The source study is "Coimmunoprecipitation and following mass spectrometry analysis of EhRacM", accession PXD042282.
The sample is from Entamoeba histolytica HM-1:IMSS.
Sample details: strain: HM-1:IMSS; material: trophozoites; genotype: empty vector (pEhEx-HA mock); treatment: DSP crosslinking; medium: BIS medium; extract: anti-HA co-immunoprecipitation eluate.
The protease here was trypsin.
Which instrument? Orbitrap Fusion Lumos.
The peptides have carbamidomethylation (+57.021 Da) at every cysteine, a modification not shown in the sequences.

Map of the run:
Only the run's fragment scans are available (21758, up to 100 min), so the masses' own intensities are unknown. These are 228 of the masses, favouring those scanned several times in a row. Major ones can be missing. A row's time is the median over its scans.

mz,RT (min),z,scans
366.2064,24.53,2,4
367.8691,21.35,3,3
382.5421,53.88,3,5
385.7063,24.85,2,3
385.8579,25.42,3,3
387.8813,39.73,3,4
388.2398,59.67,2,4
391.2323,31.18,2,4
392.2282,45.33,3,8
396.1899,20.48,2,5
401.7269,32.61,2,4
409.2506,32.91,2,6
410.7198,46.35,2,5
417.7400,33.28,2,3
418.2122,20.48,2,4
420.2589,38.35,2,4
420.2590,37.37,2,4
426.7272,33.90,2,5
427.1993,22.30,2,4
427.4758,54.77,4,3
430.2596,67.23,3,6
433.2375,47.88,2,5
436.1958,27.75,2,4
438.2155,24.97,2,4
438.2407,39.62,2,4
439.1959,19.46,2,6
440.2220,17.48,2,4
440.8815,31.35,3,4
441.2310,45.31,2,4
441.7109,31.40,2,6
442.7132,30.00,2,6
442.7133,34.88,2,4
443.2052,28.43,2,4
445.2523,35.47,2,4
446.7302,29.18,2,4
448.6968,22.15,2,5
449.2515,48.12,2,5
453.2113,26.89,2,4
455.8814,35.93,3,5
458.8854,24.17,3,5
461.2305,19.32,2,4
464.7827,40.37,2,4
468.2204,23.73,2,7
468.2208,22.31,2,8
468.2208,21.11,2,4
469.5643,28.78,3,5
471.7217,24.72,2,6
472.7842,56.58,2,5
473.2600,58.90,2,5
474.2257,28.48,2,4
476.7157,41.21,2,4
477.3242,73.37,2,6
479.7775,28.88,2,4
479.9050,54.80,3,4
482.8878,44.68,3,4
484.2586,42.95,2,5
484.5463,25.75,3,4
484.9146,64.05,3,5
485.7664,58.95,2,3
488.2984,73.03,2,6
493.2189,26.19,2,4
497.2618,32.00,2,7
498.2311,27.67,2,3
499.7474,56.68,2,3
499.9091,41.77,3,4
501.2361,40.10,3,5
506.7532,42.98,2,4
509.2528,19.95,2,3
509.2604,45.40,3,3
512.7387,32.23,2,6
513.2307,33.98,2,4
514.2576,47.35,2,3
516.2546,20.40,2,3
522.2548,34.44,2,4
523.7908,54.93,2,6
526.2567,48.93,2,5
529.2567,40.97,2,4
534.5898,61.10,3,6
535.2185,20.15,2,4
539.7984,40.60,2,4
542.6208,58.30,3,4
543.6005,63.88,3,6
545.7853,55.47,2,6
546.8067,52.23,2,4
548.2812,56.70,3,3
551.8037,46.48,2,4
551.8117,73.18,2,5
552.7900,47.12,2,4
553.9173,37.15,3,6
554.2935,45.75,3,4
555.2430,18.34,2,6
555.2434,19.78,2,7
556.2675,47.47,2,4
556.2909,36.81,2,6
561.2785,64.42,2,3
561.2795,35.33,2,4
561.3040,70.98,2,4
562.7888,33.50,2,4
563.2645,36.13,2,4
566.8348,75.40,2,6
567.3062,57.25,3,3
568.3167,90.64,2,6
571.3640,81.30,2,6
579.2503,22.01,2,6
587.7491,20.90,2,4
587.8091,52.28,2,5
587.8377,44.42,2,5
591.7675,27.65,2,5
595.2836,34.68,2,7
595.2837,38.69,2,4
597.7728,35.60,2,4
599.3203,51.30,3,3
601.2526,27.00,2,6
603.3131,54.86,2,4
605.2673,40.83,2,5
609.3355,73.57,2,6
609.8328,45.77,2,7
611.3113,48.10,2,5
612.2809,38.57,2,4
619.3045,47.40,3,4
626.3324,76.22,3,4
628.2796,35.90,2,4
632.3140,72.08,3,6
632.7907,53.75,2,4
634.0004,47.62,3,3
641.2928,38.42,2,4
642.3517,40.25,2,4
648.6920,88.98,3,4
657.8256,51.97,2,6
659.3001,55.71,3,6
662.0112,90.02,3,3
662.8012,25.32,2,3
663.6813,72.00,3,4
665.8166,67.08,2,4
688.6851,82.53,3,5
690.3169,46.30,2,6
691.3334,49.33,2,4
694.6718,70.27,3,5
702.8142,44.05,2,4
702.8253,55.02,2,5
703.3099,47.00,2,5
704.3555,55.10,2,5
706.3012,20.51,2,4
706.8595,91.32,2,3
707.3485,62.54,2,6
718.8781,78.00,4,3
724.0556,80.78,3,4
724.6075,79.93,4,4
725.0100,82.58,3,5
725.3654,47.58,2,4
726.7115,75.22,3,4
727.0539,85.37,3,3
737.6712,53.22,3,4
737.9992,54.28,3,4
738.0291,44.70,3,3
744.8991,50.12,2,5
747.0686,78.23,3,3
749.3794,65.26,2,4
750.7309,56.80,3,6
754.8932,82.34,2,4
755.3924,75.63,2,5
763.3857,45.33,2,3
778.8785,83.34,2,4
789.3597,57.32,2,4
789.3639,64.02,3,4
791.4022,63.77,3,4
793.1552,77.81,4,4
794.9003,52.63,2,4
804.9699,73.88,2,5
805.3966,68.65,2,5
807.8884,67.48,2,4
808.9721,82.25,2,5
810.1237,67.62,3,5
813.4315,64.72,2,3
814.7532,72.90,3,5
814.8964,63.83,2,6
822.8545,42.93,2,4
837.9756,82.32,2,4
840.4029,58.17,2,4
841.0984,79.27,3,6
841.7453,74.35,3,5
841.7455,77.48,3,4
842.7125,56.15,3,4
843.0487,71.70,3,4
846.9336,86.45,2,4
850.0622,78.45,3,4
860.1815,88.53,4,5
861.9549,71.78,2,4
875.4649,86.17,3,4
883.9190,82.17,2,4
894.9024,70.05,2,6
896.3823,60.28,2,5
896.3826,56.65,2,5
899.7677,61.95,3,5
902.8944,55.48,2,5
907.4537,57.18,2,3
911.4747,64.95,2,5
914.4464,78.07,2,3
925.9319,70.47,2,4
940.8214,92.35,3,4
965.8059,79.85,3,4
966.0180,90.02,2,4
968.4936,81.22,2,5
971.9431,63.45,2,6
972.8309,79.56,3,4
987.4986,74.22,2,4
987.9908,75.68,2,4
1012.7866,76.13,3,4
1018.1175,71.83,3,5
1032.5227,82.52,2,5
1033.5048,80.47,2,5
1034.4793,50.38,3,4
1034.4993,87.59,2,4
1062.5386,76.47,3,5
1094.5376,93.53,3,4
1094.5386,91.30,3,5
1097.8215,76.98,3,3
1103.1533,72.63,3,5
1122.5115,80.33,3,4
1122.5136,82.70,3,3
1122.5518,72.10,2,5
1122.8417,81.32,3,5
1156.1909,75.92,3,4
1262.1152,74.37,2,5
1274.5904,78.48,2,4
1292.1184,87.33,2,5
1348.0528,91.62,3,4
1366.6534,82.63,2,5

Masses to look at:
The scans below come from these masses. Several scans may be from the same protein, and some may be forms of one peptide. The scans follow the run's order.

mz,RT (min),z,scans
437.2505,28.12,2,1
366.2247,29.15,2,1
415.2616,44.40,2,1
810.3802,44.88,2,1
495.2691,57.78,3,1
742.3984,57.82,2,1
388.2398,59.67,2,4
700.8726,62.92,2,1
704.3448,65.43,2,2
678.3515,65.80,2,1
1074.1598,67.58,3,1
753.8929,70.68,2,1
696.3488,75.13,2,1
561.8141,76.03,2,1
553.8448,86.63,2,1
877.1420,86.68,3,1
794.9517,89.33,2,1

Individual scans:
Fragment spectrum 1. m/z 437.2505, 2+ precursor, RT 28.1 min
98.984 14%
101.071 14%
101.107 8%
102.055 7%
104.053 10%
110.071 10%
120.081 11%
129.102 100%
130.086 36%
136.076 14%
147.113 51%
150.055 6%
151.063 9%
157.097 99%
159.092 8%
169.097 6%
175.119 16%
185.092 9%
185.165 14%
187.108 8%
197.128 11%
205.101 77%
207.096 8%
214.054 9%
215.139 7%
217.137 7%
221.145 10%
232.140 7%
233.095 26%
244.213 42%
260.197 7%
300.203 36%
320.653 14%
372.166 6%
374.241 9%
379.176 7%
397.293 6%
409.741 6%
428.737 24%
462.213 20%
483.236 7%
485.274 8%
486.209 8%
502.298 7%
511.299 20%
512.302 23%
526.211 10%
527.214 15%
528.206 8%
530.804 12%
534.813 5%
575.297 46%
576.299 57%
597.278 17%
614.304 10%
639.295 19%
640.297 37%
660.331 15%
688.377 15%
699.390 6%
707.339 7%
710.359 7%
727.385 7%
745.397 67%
Top hit: KGWQNIK (very high, 99%)
Source protein: Large ribosomal subunit protein uL1 (RPL10A, O15613)
Ion assignments:
* 129.102 = y1-H2O
* 745.397 = y6
* 147.113 = y1
* 130.086 = y1-NH3
* 428.737 = precursor-NH3++
* 597.278 = b5-NH3
* 688.377 = y5
* 101.071 = imm(Q)
* 614.304 = b5
* 374.241 = y3
* 486.209 = internal-GWQN
* 159.092 = imm(W)
* 101.107 = a1
* 485.274 = y4-NH3
* 502.298 = y4
* 260.197 = y2
* 727.385 = b6
* 710.359 = b6-NH3
* 483.236 = b4-NH3
* 372.166 = internal-GWQ
* 699.390 = a6
* 169.097 = b2-NH3

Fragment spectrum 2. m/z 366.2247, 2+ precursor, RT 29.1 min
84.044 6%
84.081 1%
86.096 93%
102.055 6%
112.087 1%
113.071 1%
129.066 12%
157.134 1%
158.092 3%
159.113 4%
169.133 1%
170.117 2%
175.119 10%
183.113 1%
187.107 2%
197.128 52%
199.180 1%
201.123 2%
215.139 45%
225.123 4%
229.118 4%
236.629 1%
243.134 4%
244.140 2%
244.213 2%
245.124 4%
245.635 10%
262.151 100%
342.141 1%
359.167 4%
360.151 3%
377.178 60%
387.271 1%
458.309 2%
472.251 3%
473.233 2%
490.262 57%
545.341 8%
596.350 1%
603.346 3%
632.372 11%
Top hit: VSSAVLR (moderate, 70%) / VSSAVIR (very low, 30%)
The sequence fits with Ile and with Leu.
Source protein: Large ribosomal subunit protein uL1 (RPL10A, O15613)
Ion assignments (best match):
* 86.096 = imm(L/I)
* 632.372 = y6
* 175.119 = y1
* 545.341 = y5
* 159.113 = a2
* 158.092 = y1-NH3
* 187.107 = b2
* 458.309 = y4
* 387.271 = y3
* 112.087 = imm(R-NH3)

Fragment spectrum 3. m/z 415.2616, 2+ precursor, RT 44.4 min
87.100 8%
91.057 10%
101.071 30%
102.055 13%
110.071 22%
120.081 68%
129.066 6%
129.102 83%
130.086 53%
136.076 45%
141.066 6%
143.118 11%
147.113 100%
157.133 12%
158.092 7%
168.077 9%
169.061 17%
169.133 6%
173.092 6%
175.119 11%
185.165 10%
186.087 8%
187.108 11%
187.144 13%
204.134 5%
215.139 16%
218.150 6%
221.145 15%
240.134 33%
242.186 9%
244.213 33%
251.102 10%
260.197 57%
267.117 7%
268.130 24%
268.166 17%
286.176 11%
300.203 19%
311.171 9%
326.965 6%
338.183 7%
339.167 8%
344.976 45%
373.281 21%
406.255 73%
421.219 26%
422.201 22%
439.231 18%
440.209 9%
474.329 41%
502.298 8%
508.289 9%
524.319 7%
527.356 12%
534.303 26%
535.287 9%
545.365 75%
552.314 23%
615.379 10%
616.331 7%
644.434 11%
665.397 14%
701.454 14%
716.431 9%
Top hit: QGVATILK (very high, 99%)
Source protein: Large ribosomal subunit protein uL1 (RPL10A, O15613)
Ion assignments:
* 147.113 = y1
* 129.102 = y1-H2O
* 545.365 = y5
* 406.255 = precursor-H2O++
* 260.197 = y2
* 130.086 = y1-NH3
* 474.329 = y4
* 101.071 = a1
* 268.130 = b3-NH3
* 552.314 = b6-H2O
* 373.281 = y3
* 439.231 = b5-H2O
* 268.166 = internal-ATI-H2O
* 169.061 = b2-NH3
* 215.139 = internal-TI
* 701.454 = y7
* 665.397 = b7-H2O
* 187.144 = internal-TI-CO
* 527.356 = y5-H2O
* 644.434 = y6
* 286.176 = internal-ATI
* 168.077 = b2-H2O
* 440.209 = b5-NH3
* 242.186 = y2-H2O
* 339.167 = b4-NH3
* 186.087 = b2
* 158.092 = a2
* 338.183 = b4-H2O
* 173.092 = internal-AT

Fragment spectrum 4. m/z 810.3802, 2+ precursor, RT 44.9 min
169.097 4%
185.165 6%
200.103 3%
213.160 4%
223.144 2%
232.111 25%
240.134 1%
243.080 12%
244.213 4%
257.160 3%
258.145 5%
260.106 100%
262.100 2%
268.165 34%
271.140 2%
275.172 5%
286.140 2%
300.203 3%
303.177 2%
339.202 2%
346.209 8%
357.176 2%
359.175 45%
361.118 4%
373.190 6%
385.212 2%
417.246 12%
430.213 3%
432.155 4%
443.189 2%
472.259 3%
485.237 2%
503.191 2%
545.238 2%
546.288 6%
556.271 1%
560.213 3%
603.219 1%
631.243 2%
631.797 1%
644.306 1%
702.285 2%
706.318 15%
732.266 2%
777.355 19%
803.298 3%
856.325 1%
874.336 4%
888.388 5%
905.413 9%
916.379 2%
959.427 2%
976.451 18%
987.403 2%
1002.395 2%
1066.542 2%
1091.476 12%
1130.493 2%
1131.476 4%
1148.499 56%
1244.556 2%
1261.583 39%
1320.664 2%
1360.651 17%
Top hit: VCVLGDAQACEAAQK (very high, 99%)
Source protein: Large ribosomal subunit protein uL1 (RPL10A, O15613)
Ion assignments:
* 260.106 = b2
* 1148.499 = y11
* 359.175 = b3
* 1261.583 = y12
* 232.111 = a2
* 777.355 = y7
* 976.451 = y9
* 1360.651 = y13
* 706.318 = y6
* 417.246 = y4
* 1091.476 = y10
* 905.413 = y8
* 346.209 = y3
* 546.288 = y5
* 373.190 = internal-CVL
* 185.165 = internal-VL-CO
* 275.172 = y2
* 888.388 = y8-NH3
* 258.145 = y2-NH3
* 213.160 = internal-VL
* 1131.476 = y11-NH3
* 432.155 = internal-ACEA
* 361.118 = internal-ACE
* 472.259 = b4
* 430.213 = internal-CVLG
* 257.160 = y2-H2O
* 200.103 = internal-AQ
* 1244.556 = y12-NH3
* 286.140 = internal-LGD
* 357.176 = internal-LGDA
* 959.427 = y9-NH3
* 1130.493 = y11-H2O
* 271.140 = internal-AQA
* 644.306 = b6

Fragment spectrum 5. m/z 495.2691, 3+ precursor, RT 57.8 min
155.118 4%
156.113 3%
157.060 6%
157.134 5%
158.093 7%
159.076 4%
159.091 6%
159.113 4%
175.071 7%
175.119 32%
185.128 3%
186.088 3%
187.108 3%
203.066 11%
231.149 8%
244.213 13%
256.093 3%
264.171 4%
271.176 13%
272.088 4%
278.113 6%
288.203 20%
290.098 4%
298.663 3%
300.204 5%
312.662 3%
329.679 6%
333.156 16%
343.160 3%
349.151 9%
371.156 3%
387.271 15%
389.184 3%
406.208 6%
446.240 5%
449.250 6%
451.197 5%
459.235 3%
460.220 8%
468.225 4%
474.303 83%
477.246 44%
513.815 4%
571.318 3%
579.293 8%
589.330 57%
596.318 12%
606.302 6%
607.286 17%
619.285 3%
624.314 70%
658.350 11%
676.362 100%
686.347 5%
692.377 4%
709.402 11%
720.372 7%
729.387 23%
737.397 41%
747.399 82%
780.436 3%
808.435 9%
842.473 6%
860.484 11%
Top hit: KYNAFLASDSVLR (very high, 99%)
Source protein: Large ribosomal subunit protein uL1 (RPL10A, O15613)
Ion assignments:
* 676.362 = y6
* 474.303 = y4
* 747.399 = y7
* 624.314 = b5
* 589.330 = y5
* 477.246 = b4
* 737.397 = b6
* 175.119 = y1
* 729.387 = y7-H2O
* 288.203 = y2
* 607.286 = b5-NH3
* 333.156 = internal-NAF
* 387.271 = y3
* 271.176 = y2-NH3
* 596.318 = a5
* 203.066 = internal-SD
* 860.484 = y8
* 709.402 = a6
* 658.350 = y6-H2O
* 808.435 = b7
* 349.151 = internal-YNA
* 460.220 = b4-NH3
* 175.071 = internal-SD-CO
* 720.372 = b6-NH3
* 158.093 = y1-NH3
* 842.473 = y8-H2O
* 406.208 = b3
* 329.679 = y6-H2O++
* 278.113 = internal-YN
* 449.250 = a4
* 606.302 = b5-H2O
* 157.134 = internal-LA-CO
* 446.240 = internal-NAFL
* 290.098 = internal-SDS
* 159.076 = internal-AS
* 272.088 = internal-SDS-H2O
* 159.113 = internal-SV-CO
* 264.171 = a2
* 186.088 = internal-NA
* 185.128 = internal-LA
* 187.108 = internal-SV
* 459.235 = b4-H2O
* 389.184 = b3-NH3
* 780.436 = a7
* 312.662 = b5++
* 571.318 = y5-H2O

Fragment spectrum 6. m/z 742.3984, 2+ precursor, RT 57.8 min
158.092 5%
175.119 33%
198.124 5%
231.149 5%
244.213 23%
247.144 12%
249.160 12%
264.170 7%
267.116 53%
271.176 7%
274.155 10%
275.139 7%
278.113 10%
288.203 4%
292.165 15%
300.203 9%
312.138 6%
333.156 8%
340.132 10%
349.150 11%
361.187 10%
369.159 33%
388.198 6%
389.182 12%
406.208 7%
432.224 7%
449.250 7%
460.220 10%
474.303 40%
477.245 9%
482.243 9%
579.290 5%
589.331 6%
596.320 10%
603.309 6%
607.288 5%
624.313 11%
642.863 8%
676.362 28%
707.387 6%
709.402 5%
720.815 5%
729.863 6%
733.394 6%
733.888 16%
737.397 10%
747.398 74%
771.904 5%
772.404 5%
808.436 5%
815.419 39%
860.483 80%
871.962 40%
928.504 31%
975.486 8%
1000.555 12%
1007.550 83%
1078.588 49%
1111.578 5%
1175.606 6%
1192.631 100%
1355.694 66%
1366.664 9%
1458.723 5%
The same neutral mass as scan 5, in a different charge state and at about the same time. Recurring here: that scan's b7, y1, y2, y4, y5, y6, y7 and y8.
Top hit: KYNAFLASDSVLR (very high, 99%)
Source protein: Large ribosomal subunit protein uL1 (RPL10A, O15613)
Ion assignments:
* 1192.631 = y11
* 1007.550 = y9
* 860.483 = y8
* 747.398 = y7
* 1355.694 = y12
* 1078.588 = y10
* 474.303 = y4
* 175.119 = y1
* 676.362 = y6
* 733.888 = precursor-NH3++
* 292.165 = b2
* 389.182 = b3-NH3
* 624.313 = b5
* 349.150 = internal-YNA
* 278.113 = internal-YN
* 460.220 = b4-NH3
* 274.155 = b2-H2O
* 737.397 = b6
* 596.320 = a5
* 477.245 = b4
* 333.156 = internal-NAF
* 449.250 = a4
* 275.139 = b2-NH3
* 406.208 = b3
* 264.170 = a2
* 271.176 = y2-NH3
* 733.394 = precursor-H2O++
* 388.198 = b3-H2O
* 1175.606 = y11-NH3
* 589.331 = y5
* 158.092 = y1-NH3
* 607.288 = b5-NH3
* 808.436 = b7
* 709.402 = a6
* 288.203 = y2

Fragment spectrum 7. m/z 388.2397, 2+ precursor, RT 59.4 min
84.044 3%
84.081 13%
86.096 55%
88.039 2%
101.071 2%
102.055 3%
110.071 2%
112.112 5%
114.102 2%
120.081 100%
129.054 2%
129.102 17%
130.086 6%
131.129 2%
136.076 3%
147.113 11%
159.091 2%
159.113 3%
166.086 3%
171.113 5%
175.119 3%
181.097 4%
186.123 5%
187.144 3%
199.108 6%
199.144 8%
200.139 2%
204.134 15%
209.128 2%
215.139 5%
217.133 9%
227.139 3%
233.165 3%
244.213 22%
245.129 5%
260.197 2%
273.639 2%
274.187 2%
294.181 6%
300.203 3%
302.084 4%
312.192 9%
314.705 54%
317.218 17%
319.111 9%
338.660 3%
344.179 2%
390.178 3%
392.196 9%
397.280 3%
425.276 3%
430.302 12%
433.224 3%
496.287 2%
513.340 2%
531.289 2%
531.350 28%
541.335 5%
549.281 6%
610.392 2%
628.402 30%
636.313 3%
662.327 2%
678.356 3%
Top hit: FPTLLGK (very high, 99%)
Source protein: Large ribosomal subunit protein uL1 (RPL10A, O15613)
Ion assignments:
* 120.081 = imm(F)
* 86.096 = imm(L/I)
* 314.705 = y6++
* 628.402 = y6
* 531.350 = y5
* 317.218 = y3
* 129.102 = y1-H2O
* 204.134 = y2
* 84.081 = imm(K-NH3)
* 430.302 = y4
* 147.113 = y1
* 312.192 = internal-PTL
* 217.133 = a2
* 294.181 = internal-PTL-H2O
* 199.108 = internal-PT
* 130.086 = y1-NH3
* 215.139 = internal-TL
* 186.123 = y2-H2O
* 171.113 = internal-LG
* 245.129 = b2
* 181.097 = internal-PT-H2O
* 425.276 = internal-PTLL
* 187.144 = internal-TL-CO
* 610.392 = y6-H2O
* 513.340 = y5-H2O

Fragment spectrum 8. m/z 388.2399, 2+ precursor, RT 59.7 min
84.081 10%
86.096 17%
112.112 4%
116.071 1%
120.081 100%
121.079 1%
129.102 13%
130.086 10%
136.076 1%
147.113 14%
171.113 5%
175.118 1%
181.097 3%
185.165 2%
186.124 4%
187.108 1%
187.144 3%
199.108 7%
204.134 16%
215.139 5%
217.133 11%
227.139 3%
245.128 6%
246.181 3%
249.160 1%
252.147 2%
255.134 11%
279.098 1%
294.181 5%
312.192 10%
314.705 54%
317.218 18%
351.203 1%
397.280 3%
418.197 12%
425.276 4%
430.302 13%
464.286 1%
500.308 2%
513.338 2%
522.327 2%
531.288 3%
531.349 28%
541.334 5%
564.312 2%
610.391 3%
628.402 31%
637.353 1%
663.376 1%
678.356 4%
Same precursor as scan 7 and at about the same time. Shared peaks include scan 7's b2, y1, y2, y3, y4, y5, y6 and y6++.
Top hit: FPTLLGK (very high, 99%)
Source protein: Large ribosomal subunit protein uL1 (RPL10A, O15613)
Ion assignments:
* 120.081 = imm(F)
* 314.705 = y6++
* 628.402 = y6
* 531.349 = y5
* 317.218 = y3
* 86.096 = imm(L/I)
* 204.134 = y2
* 147.113 = y1
* 129.102 = y1-H2O
* 430.302 = y4
* 217.133 = a2
* 84.081 = imm(K-NH3)
* 312.192 = internal-PTL
* 130.086 = y1-NH3
* 199.108 = internal-PT
* 245.128 = b2
* 171.113 = internal-LG
* 294.181 = internal-PTL-H2O
* 215.139 = internal-TL
* 186.124 = y2-H2O
* 425.276 = internal-PTLL
* 187.144 = internal-TL-CO
* 610.391 = y6-H2O
* 181.097 = internal-PT-H2O
* 513.338 = y5-H2O
* 187.108 = y2-NH3

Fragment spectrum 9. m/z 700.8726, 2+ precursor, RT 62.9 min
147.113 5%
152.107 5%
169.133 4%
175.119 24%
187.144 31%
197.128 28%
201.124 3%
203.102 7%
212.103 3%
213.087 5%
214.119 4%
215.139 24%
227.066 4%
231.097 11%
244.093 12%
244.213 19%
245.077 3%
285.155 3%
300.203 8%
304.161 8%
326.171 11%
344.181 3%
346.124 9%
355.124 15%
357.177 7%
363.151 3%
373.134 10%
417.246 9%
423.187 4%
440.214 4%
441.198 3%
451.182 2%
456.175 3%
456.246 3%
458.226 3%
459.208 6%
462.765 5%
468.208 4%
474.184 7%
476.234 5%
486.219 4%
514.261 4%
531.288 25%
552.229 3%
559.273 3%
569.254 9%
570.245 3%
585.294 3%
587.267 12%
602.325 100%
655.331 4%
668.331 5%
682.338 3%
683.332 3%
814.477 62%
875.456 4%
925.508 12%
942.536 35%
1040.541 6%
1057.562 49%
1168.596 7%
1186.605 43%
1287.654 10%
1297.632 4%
Top hit: LTEDQLVANIER (very high, 99%)
Source protein: Large ribosomal subunit protein uL1 (RPL10A, O15613)
Ion assignments:
* 602.325 = y5
* 814.477 = y7
* 1057.562 = y9
* 1186.605 = y10
* 942.536 = y8
* 187.144 = a2
* 197.128 = b2-H2O
* 531.288 = y4
* 215.139 = b2
* 175.119 = y1
* 355.124 = internal-EDQ-H2O
* 587.267 = b5
* 925.508 = y8-NH3
* 244.093 = internal-DQ
* 231.097 = internal-TE
* 326.171 = b3-H2O
* 1287.654 = y11
* 373.134 = internal-EDQ
* 346.124 = internal-TED
* 569.254 = b5-H2O
* 417.246 = y3
* 304.161 = y2
* 203.102 = internal-TE-CO
* 357.177 = internal-DQL
* 1168.596 = y10-H2O
* 474.184 = internal-TEDQ
* 459.208 = b4
* 1040.541 = y9-NH3
* 213.087 = internal-TE-H2O
* 462.765 = y8-H2O++
* 514.261 = y4-NH3
* 227.066 = internal-ED-H2O
* 486.219 = internal-EDQL
* 585.294 = y5-NH3
* 682.338 = b6-H2O
* 441.198 = b4-H2O
* 344.181 = b3
* 559.273 = a5
* 456.246 = internal-DQLV
* 245.077 = internal-ED
* 570.245 = b5-NH3
* 285.155 = internal-VAN

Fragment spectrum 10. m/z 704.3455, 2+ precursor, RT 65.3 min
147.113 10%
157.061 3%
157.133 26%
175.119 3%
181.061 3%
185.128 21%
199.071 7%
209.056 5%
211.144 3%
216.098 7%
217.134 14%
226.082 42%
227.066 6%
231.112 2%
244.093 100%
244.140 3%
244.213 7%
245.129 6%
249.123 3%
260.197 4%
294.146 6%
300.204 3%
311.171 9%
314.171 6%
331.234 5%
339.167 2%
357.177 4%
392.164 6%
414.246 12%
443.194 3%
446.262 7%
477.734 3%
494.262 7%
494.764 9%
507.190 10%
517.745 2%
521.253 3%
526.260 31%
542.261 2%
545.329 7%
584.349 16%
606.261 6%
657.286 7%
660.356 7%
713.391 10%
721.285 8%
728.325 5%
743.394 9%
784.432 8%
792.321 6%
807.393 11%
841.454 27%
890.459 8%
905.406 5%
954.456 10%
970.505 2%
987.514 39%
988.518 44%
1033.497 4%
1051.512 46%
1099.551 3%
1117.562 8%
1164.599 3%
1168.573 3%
Top hit: ENIPFM[+15.9949]DVDALK (very high, 99%)
Source protein: Large ribosomal subunit protein uL1 (RPL10A, O15613)
Ion assignments:
* 244.093 = b2
* 1051.512 = y9
* 988.518 = y9-CH4SO isotope
* 226.082 = b2-H2O
* 987.514 = y9-CH4SO
* 526.260 = y9++
* 157.133 = internal-AL-CO
* 185.128 = internal-AL
* 217.134 = internal-PF-CO
* 807.393 = y7
* 954.456 = y8
* 507.190 = internal-PFM[+15.9949]D
* 147.113 = y1
* 743.394 = y7-CH4SO
* 494.764 = y9-CH4SO++ isotope
* 721.285 = internal-PFM[+15.9949]DVD
* 890.459 = y8-CH4SO
* 216.098 = a2
* 660.356 = y6
* 545.329 = y5
* 494.262 = y9-CH4SO++
* 446.262 = y4
* 606.261 = internal-PFM[+15.9949]DV
* 245.129 = internal-PF
* 227.066 = b2-NH3
* 392.164 = internal-PFM[+15.9949]
* 331.234 = y3
* 260.197 = y2
* 357.177 = b3
* 1033.497 = y9-H2O
* 211.144 = internal-IP
* 1164.599 = y10
* 477.734 = y8++
* 339.167 = b3-H2O
* 517.745 = y9-NH3++

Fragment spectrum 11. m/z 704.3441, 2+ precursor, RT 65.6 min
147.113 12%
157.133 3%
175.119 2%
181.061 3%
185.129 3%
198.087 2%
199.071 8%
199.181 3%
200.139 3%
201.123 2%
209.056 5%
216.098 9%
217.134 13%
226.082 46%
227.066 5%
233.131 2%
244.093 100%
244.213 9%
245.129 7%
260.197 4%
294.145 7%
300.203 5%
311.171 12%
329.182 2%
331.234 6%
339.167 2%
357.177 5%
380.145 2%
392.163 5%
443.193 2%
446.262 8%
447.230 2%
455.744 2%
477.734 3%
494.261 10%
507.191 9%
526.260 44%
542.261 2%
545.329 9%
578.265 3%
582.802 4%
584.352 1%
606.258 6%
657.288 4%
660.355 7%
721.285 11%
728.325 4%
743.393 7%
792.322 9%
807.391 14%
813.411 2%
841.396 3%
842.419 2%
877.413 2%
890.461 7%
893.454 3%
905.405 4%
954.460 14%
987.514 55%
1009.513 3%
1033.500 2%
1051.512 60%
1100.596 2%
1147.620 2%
The same precursor as scan 10 and at about the same time. Recurring here: that scan's y4, y5, y6, y7, y8, y8++, y9 and y9++.
Top hit: ENIPFM[+15.9949]DVDALK (very high, 99%)
Source protein: Large ribosomal subunit protein uL1 (RPL10A, O15613)
Ion assignments:
* 244.093 = b2
* 1051.512 = y9
* 987.514 = y9-CH4SO
* 226.082 = b2-H2O
* 526.260 = y9++
* 807.391 = y7
* 954.460 = y8
* 217.134 = internal-PF-CO
* 147.113 = y1
* 721.285 = internal-PFM[+15.9949]DVD
* 494.261 = y9-CH4SO++
* 507.191 = internal-PFM[+15.9949]D
* 216.098 = a2
* 545.329 = y5
* 446.262 = y4
* 743.393 = y7-CH4SO
* 890.461 = y8-CH4SO
* 660.355 = y6
* 245.129 = internal-PF
* 606.258 = internal-PFM[+15.9949]DV
* 331.234 = y3
* 357.177 = b3
* 227.066 = b2-NH3
* 392.163 = internal-PFM[+15.9949]
* 582.802 = y10++
* 260.197 = y2
* 157.133 = internal-AL-CO
* 477.734 = y8++
* 185.129 = internal-AL
* 1033.500 = y9-H2O
* 339.167 = b3-H2O
* 329.182 = a3
* 1100.596 = y10-CH4SO

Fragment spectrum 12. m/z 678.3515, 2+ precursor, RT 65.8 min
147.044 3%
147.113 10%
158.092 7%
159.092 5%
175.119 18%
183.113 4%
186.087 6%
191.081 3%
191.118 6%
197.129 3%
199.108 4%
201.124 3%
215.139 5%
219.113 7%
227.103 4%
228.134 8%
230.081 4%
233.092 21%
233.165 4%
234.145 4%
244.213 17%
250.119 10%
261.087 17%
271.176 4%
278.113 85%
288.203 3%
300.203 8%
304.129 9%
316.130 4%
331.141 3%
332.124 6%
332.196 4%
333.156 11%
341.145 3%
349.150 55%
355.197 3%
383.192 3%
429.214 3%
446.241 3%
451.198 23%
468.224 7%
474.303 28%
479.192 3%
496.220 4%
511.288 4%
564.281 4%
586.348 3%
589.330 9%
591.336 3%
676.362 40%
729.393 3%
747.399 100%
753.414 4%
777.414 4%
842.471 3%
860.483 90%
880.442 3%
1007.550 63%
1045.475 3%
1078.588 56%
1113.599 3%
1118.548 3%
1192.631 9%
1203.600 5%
Compared with scan 6, the neutral mass is about 128.09 Da lighter. The peaks in common include scan 6's y4, y5, y6, y7, y8, y9, y10 and y11. Shifted by that mass: that scan's b3 to 278.113 (b2 here), b4 to 349.150 (b3 here), b5 to 496.220 (b4 here).
Top hit: YNAFLASDSVLR (very high, 99%)
Source protein: Large ribosomal subunit protein uL1 (RPL10A, O15613)
Ion assignments:
* 747.399 = y7
* 860.483 = y8
* 278.113 = b2
* 1007.550 = y9
* 1078.588 = y10
* 349.150 = b3
* 676.362 = y6
* 474.303 = y4
* 175.119 = y1
* 261.087 = b2-NH3
* 333.156 = internal-NAF
* 250.119 = a2
* 1192.631 = y11
* 589.330 = y5
* 219.113 = internal-AF
* 158.092 = y1-NH3
* 468.224 = a4
* 186.087 = internal-NA
* 332.124 = b3-NH3
* 191.118 = internal-AF-CO
* 332.196 = internal-AFL
* 496.220 = b4
* 271.176 = y2-NH3
* 288.203 = y2
* 729.393 = y7-H2O
* 331.141 = b3-H2O
* 479.192 = b4-NH3
* 842.471 = y8-H2O
* 446.241 = internal-NAFL

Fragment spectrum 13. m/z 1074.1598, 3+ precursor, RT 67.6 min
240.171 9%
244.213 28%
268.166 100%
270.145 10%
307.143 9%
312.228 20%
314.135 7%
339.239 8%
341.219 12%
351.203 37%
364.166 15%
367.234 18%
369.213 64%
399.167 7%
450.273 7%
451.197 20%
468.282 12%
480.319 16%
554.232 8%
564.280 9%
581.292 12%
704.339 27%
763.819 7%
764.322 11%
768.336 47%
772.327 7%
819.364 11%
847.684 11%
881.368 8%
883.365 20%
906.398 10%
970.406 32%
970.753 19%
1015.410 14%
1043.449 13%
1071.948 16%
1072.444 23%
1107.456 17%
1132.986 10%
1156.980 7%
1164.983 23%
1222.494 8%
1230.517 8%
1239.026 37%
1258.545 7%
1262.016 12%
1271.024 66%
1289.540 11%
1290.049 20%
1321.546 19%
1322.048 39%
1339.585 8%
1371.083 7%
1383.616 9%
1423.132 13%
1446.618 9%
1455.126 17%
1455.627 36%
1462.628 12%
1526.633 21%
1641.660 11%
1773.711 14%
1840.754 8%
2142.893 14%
Top hit: VIVPAVTPDWGSSAAQDGFSQHSNGM[+15.9949]LSGCK via the M+1 peak (high, 90%)
Source protein: NADP-dependent alcohol dehydrogenase, putative (EHI_107210, C4M162)
Ion assignments:
* 768.336 = y7
* 704.339 = y7-CH4SO
* 312.228 = b3
* 451.197 = y4
* 1321.546 = y12
* 480.319 = b5
* 364.166 = y3
* 1262.016 = y24-NH3++
* 307.143 = y2
* 564.280 = y5

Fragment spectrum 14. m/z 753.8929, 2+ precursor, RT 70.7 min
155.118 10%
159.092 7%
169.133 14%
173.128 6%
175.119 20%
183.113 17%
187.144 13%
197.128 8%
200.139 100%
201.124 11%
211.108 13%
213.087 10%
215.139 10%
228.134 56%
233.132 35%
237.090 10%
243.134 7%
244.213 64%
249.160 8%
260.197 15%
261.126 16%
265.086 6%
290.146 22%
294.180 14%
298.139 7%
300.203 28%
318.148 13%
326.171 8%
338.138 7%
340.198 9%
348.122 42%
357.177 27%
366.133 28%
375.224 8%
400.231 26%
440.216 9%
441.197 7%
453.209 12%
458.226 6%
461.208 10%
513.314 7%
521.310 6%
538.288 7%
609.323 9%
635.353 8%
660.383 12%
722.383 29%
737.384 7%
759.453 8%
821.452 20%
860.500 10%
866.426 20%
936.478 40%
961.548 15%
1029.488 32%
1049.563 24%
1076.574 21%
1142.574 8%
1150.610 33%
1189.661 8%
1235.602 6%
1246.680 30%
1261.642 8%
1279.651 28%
Top hit: NLETLDVSNNLFK (very high, 99%)
Source protein: Leucine rich repeat / protein phosphatase 2C domain containing protein (EHI_137760, C4LZD9)
Ion assignments:
* 200.139 = a2
* 228.134 = b2
* 936.478 = y8
* 1150.610 = y10
* 722.383 = y6
* 1279.651 = y11
* 357.177 = b3
* 1049.563 = y9
* 821.452 = y7
* 294.180 = y2
* 211.108 = b2-NH3
* 440.216 = b4-H2O
* 1261.642 = y11-H2O
* 635.353 = y5
* 441.197 = b4-NH3
* 521.310 = y4
* 458.226 = b4

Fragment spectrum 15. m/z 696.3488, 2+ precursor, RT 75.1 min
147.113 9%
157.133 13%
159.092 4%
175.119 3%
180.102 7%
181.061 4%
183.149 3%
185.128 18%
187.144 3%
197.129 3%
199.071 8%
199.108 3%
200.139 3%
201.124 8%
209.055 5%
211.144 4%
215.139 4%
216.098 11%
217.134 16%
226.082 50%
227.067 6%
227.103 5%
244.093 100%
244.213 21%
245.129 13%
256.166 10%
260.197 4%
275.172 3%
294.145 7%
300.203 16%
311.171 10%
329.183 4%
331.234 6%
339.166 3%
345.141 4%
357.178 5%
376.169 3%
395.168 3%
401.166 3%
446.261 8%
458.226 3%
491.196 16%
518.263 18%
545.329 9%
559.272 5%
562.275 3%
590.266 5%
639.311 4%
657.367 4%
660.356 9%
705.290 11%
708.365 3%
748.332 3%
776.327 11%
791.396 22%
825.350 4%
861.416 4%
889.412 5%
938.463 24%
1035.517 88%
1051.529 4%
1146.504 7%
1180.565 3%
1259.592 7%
Against scan 11, the neutral mass is about 15.99 Da lighter. Shared peaks include that scan's b2, b3, y1, y2, y3, y4, y5 and y6. Moved by the same mass, divided by the ion's charge: that scan's y7 to 791.396, y8 to 938.463, y9 to 1035.517, y9++ to 518.263.
Top hit: ENIPFMDVDALK (very high, 99%)
Source protein: Large ribosomal subunit protein uL1 (RPL10A, O15613)
Ion assignments:
* 244.093 = b2
* 1035.517 = y9
* 226.082 = b2-H2O
* 938.463 = y8
* 791.396 = y7
* 518.263 = y9++
* 217.134 = internal-PF-CO
* 491.196 = internal-PFMD
* 245.129 = internal-PF
* 216.098 = a2
* 705.290 = internal-PFMDVD
* 147.113 = y1
* 545.329 = y5
* 660.356 = y6
* 446.261 = y4
* 331.234 = y3
* 227.067 = b2-NH3
* 357.178 = b3
* 590.266 = internal-PFMDV
* 329.183 = a3
* 260.197 = y2
* 211.144 = internal-IP
* 376.169 = internal-PFM
* 401.166 = internal-DVDA
* 339.166 = b3-H2O
* 183.149 = internal-IP-CO
Likely co-fragmented peptide: IAALSGAEILSTFDHPDEAK/3 at m/z 695.69, with b2 185.128, b3 256.166, y5 559.272, y10 1146.504, y11 1259.592

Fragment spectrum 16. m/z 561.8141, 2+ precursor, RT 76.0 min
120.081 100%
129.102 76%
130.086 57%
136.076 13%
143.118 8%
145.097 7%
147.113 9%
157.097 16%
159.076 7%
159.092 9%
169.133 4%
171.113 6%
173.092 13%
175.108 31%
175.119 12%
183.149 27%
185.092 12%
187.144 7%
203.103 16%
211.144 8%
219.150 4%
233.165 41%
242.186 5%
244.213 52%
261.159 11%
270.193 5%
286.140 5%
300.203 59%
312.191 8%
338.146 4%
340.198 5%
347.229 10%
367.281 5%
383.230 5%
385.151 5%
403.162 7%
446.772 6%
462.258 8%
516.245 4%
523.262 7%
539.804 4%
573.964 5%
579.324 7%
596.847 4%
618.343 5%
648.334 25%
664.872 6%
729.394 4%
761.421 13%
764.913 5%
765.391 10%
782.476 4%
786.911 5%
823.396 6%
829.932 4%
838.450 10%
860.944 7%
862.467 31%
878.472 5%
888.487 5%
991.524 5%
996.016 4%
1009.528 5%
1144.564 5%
Top hit: LFTIWDTVK (very high, 99%)
Source protein: 3' exoribonuclease family protein (EHI_086520, C4M8Y9)
Ion assignments:
* 120.081 = imm(F)
* 129.102 = y1-H2O
* 130.086 = y1-NH3
* 233.165 = a2
* 862.467 = y7
* 648.334 = y5
* 761.421 = y6
* 261.159 = b2
* 347.229 = y3
* 147.113 = y1
* 159.092 = imm(W)
* 462.258 = y4
* 403.162 = internal-WDT
* 385.151 = internal-WDT-H2O
* 991.524 = y8-H2O
* 1009.528 = y8
* 516.245 = internal-TIWD

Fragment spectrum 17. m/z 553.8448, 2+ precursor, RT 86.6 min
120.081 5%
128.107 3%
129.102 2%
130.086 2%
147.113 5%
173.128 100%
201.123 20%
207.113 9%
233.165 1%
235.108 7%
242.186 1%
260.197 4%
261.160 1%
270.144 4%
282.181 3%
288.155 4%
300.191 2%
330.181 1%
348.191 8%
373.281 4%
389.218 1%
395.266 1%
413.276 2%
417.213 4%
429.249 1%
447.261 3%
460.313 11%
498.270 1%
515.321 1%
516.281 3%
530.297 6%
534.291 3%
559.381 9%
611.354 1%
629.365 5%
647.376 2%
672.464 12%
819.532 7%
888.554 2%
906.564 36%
Top hit: SISFLVSLLK (very high, 99%)
Source protein: Large ribosomal subunit protein uL1 (RPL10A, O15613)
Ion assignments:
* 173.128 = a2
* 906.564 = y8
* 201.123 = b2
* 672.464 = y6
* 460.313 = y4
* 559.381 = y5
* 207.113 = internal-SF-CO
* 348.191 = internal-ISF
* 819.532 = y7
* 235.108 = internal-SF
* 530.297 = b5-H2O
* 147.113 = y1
* 629.365 = b6-H2O
* 120.081 = imm(F)
* 417.213 = b4-H2O
* 260.197 = y2
* 270.144 = b3-H2O
* 288.155 = b3
* 373.281 = y3
* 282.181 = internal-LVS-H2O
* 447.261 = internal-SFLV
* 129.102 = y1-H2O
* 647.376 = b6
* 300.191 = internal-LVS
* 130.086 = y1-NH3
* 413.276 = internal-LVSL
* 888.554 = y8-H2O
* 330.181 = internal-ISF-H2O
* 261.160 = internal-FL
* 233.165 = internal-FL-CO
* 242.186 = y2-H2O

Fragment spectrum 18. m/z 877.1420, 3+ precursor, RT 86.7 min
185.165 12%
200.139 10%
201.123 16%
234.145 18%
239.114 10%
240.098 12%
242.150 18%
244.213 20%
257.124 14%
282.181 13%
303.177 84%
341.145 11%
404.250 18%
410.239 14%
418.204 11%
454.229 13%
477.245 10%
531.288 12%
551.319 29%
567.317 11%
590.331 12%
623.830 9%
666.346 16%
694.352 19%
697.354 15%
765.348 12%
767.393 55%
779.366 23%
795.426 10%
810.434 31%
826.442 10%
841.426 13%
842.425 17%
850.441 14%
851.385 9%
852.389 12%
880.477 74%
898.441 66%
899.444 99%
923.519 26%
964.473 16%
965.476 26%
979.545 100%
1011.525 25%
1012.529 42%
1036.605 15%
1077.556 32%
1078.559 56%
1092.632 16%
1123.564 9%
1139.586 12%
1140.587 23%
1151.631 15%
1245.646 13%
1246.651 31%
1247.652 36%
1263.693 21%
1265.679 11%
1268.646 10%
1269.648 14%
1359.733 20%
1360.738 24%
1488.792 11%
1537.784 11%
Top hit: DLKPENILLDNTGNIVITDFGLSK (very high, 99%)
Source protein: non-specific serine/threonine protein kinase (EHI_053130, A0A8U0WP11)
Ion assignments:
* 979.545 = y9
* 880.477 = y8
* 767.393 = y7
* 1247.652 = b11-H2O
* 810.434 = b7
* 551.319 = y5
* 923.519 = b8
* 1263.693 = y12
* 404.250 = y4
* 234.145 = y2
* 666.346 = y6
* 201.123 = a2
* 1092.632 = y10
* 697.354 = b6
* 1151.631 = b10
* 1036.605 = b9
* 454.229 = internal-PENI
* 341.145 = internal-PEN
* 1265.679 = b11
* 567.317 = b10-H2O++
* 1537.784 = b14

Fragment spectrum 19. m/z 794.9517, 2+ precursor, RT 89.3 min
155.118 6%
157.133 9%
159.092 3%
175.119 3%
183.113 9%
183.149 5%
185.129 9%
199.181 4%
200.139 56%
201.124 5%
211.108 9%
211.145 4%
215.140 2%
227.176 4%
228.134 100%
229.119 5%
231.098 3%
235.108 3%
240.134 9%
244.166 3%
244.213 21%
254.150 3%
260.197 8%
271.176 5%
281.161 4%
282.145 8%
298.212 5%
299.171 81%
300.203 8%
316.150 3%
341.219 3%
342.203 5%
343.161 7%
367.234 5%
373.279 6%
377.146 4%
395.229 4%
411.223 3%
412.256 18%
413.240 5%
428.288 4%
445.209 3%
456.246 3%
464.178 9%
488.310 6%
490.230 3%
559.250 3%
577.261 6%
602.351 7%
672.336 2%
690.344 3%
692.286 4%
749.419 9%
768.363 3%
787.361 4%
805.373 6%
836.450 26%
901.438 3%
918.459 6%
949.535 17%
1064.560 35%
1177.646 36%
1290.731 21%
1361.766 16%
Top hit: NLALLDLSFNDLIK (very high, 99%)
Source protein: Leucine rich repeat / protein phosphatase 2C domain containing protein (EHI_137760, C4LZD9)
Ion assignments:
* 228.134 = b2
* 299.171 = b3
* 200.139 = a2
* 1177.646 = y10
* 1064.560 = y9
* 836.450 = y7
* 1290.731 = y11
* 412.256 = b4
* 949.535 = y8
* 1361.766 = y12
* 749.419 = y6
* 183.113 = internal-LS-H2O
* 157.133 = internal-LA-CO
* 211.108 = b2-NH3
* 185.129 = internal-LA
* 464.178 = internal-SFND
* 282.145 = b3-NH3
* 260.197 = y2
* 343.161 = internal-NDL
* 602.351 = y5
* 373.279 = y3
* 488.310 = y4
* 201.124 = internal-LS
* 298.212 = internal-LAL
* 229.119 = internal-LD
* 413.240 = internal-ALLD
* 342.203 = internal-LLD
* 271.176 = a3
* 227.176 = internal-LL
* 199.181 = internal-LL-CO
* 377.146 = internal-FND
* 395.229 = b4-NH3
* 281.161 = b3-H2O
* 456.246 = internal-NDLI
* 490.230 = internal-FNDL
* 235.108 = internal-SF
* 316.150 = internal-DLS

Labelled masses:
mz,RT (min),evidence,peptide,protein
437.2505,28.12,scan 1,KGWQNIK,RPL10A
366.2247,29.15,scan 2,VSSAVLR (I or L uncertain),RPL10A
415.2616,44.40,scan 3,QGVATILK,RPL10A
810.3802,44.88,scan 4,VCVLGDAQACEAAQK,RPL10A
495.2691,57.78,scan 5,KYNAFLASDSVLR,RPL10A
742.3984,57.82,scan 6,KYNAFLASDSVLR,RPL10A
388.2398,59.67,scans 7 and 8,FPTLLGK,RPL10A
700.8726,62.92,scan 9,LTEDQLVANIER,RPL10A
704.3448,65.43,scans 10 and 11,ENIPFM[+15.9949]DVDALK,RPL10A
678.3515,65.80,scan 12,YNAFLASDSVLR,RPL10A
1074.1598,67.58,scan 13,VIVPAVTPDWGSSAAQDGFSQHSNGM[+15.9949]LSGCK via the M+1 peak,"NADP-dependent alcohol dehydrogenase, putative (C4M162)"
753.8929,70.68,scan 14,NLETLDVSNNLFK,Leucine rich repeat / protein phosphatase 2C domain containing protein (C4LZD9)
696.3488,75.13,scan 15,ENIPFMDVDALK,RPL10A
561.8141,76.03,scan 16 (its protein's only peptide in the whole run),LFTIWDTVK,3' exoribonuclease family protein (C4M8Y9) (rests on one peptide)
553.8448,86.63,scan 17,SISFLVSLLK,RPL10A
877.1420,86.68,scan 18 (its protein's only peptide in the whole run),DLKPENILLDNTGNIVITDFGLSK,non-specific serine/threonine protein kinase (A0A8U0WP11) (rests on one peptide)
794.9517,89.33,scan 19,NLALLDLSFNDLIK,Leucine rich repeat / protein phosphatase 2C domain containing protein (C4LZD9)

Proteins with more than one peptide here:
- Scans 1, 2, 3, 4, 5, 6, 7, 8, 9, 10, 11, 12, 15 and 17: 10 peptides of Large ribosomal subunit protein uL1 (RPL10A, O15613). These scans cover residues 4-18, 62-88, 103-115, 131-137 and 171-199 of its 214 residues.
- Scans 14 and 19: 2 peptides of Leucine rich repeat / protein phosphatase 2C domain containing protein (EHI_137760, C4LZD9). These scans cover residues 266-278 and 532-545 of its 833 residues.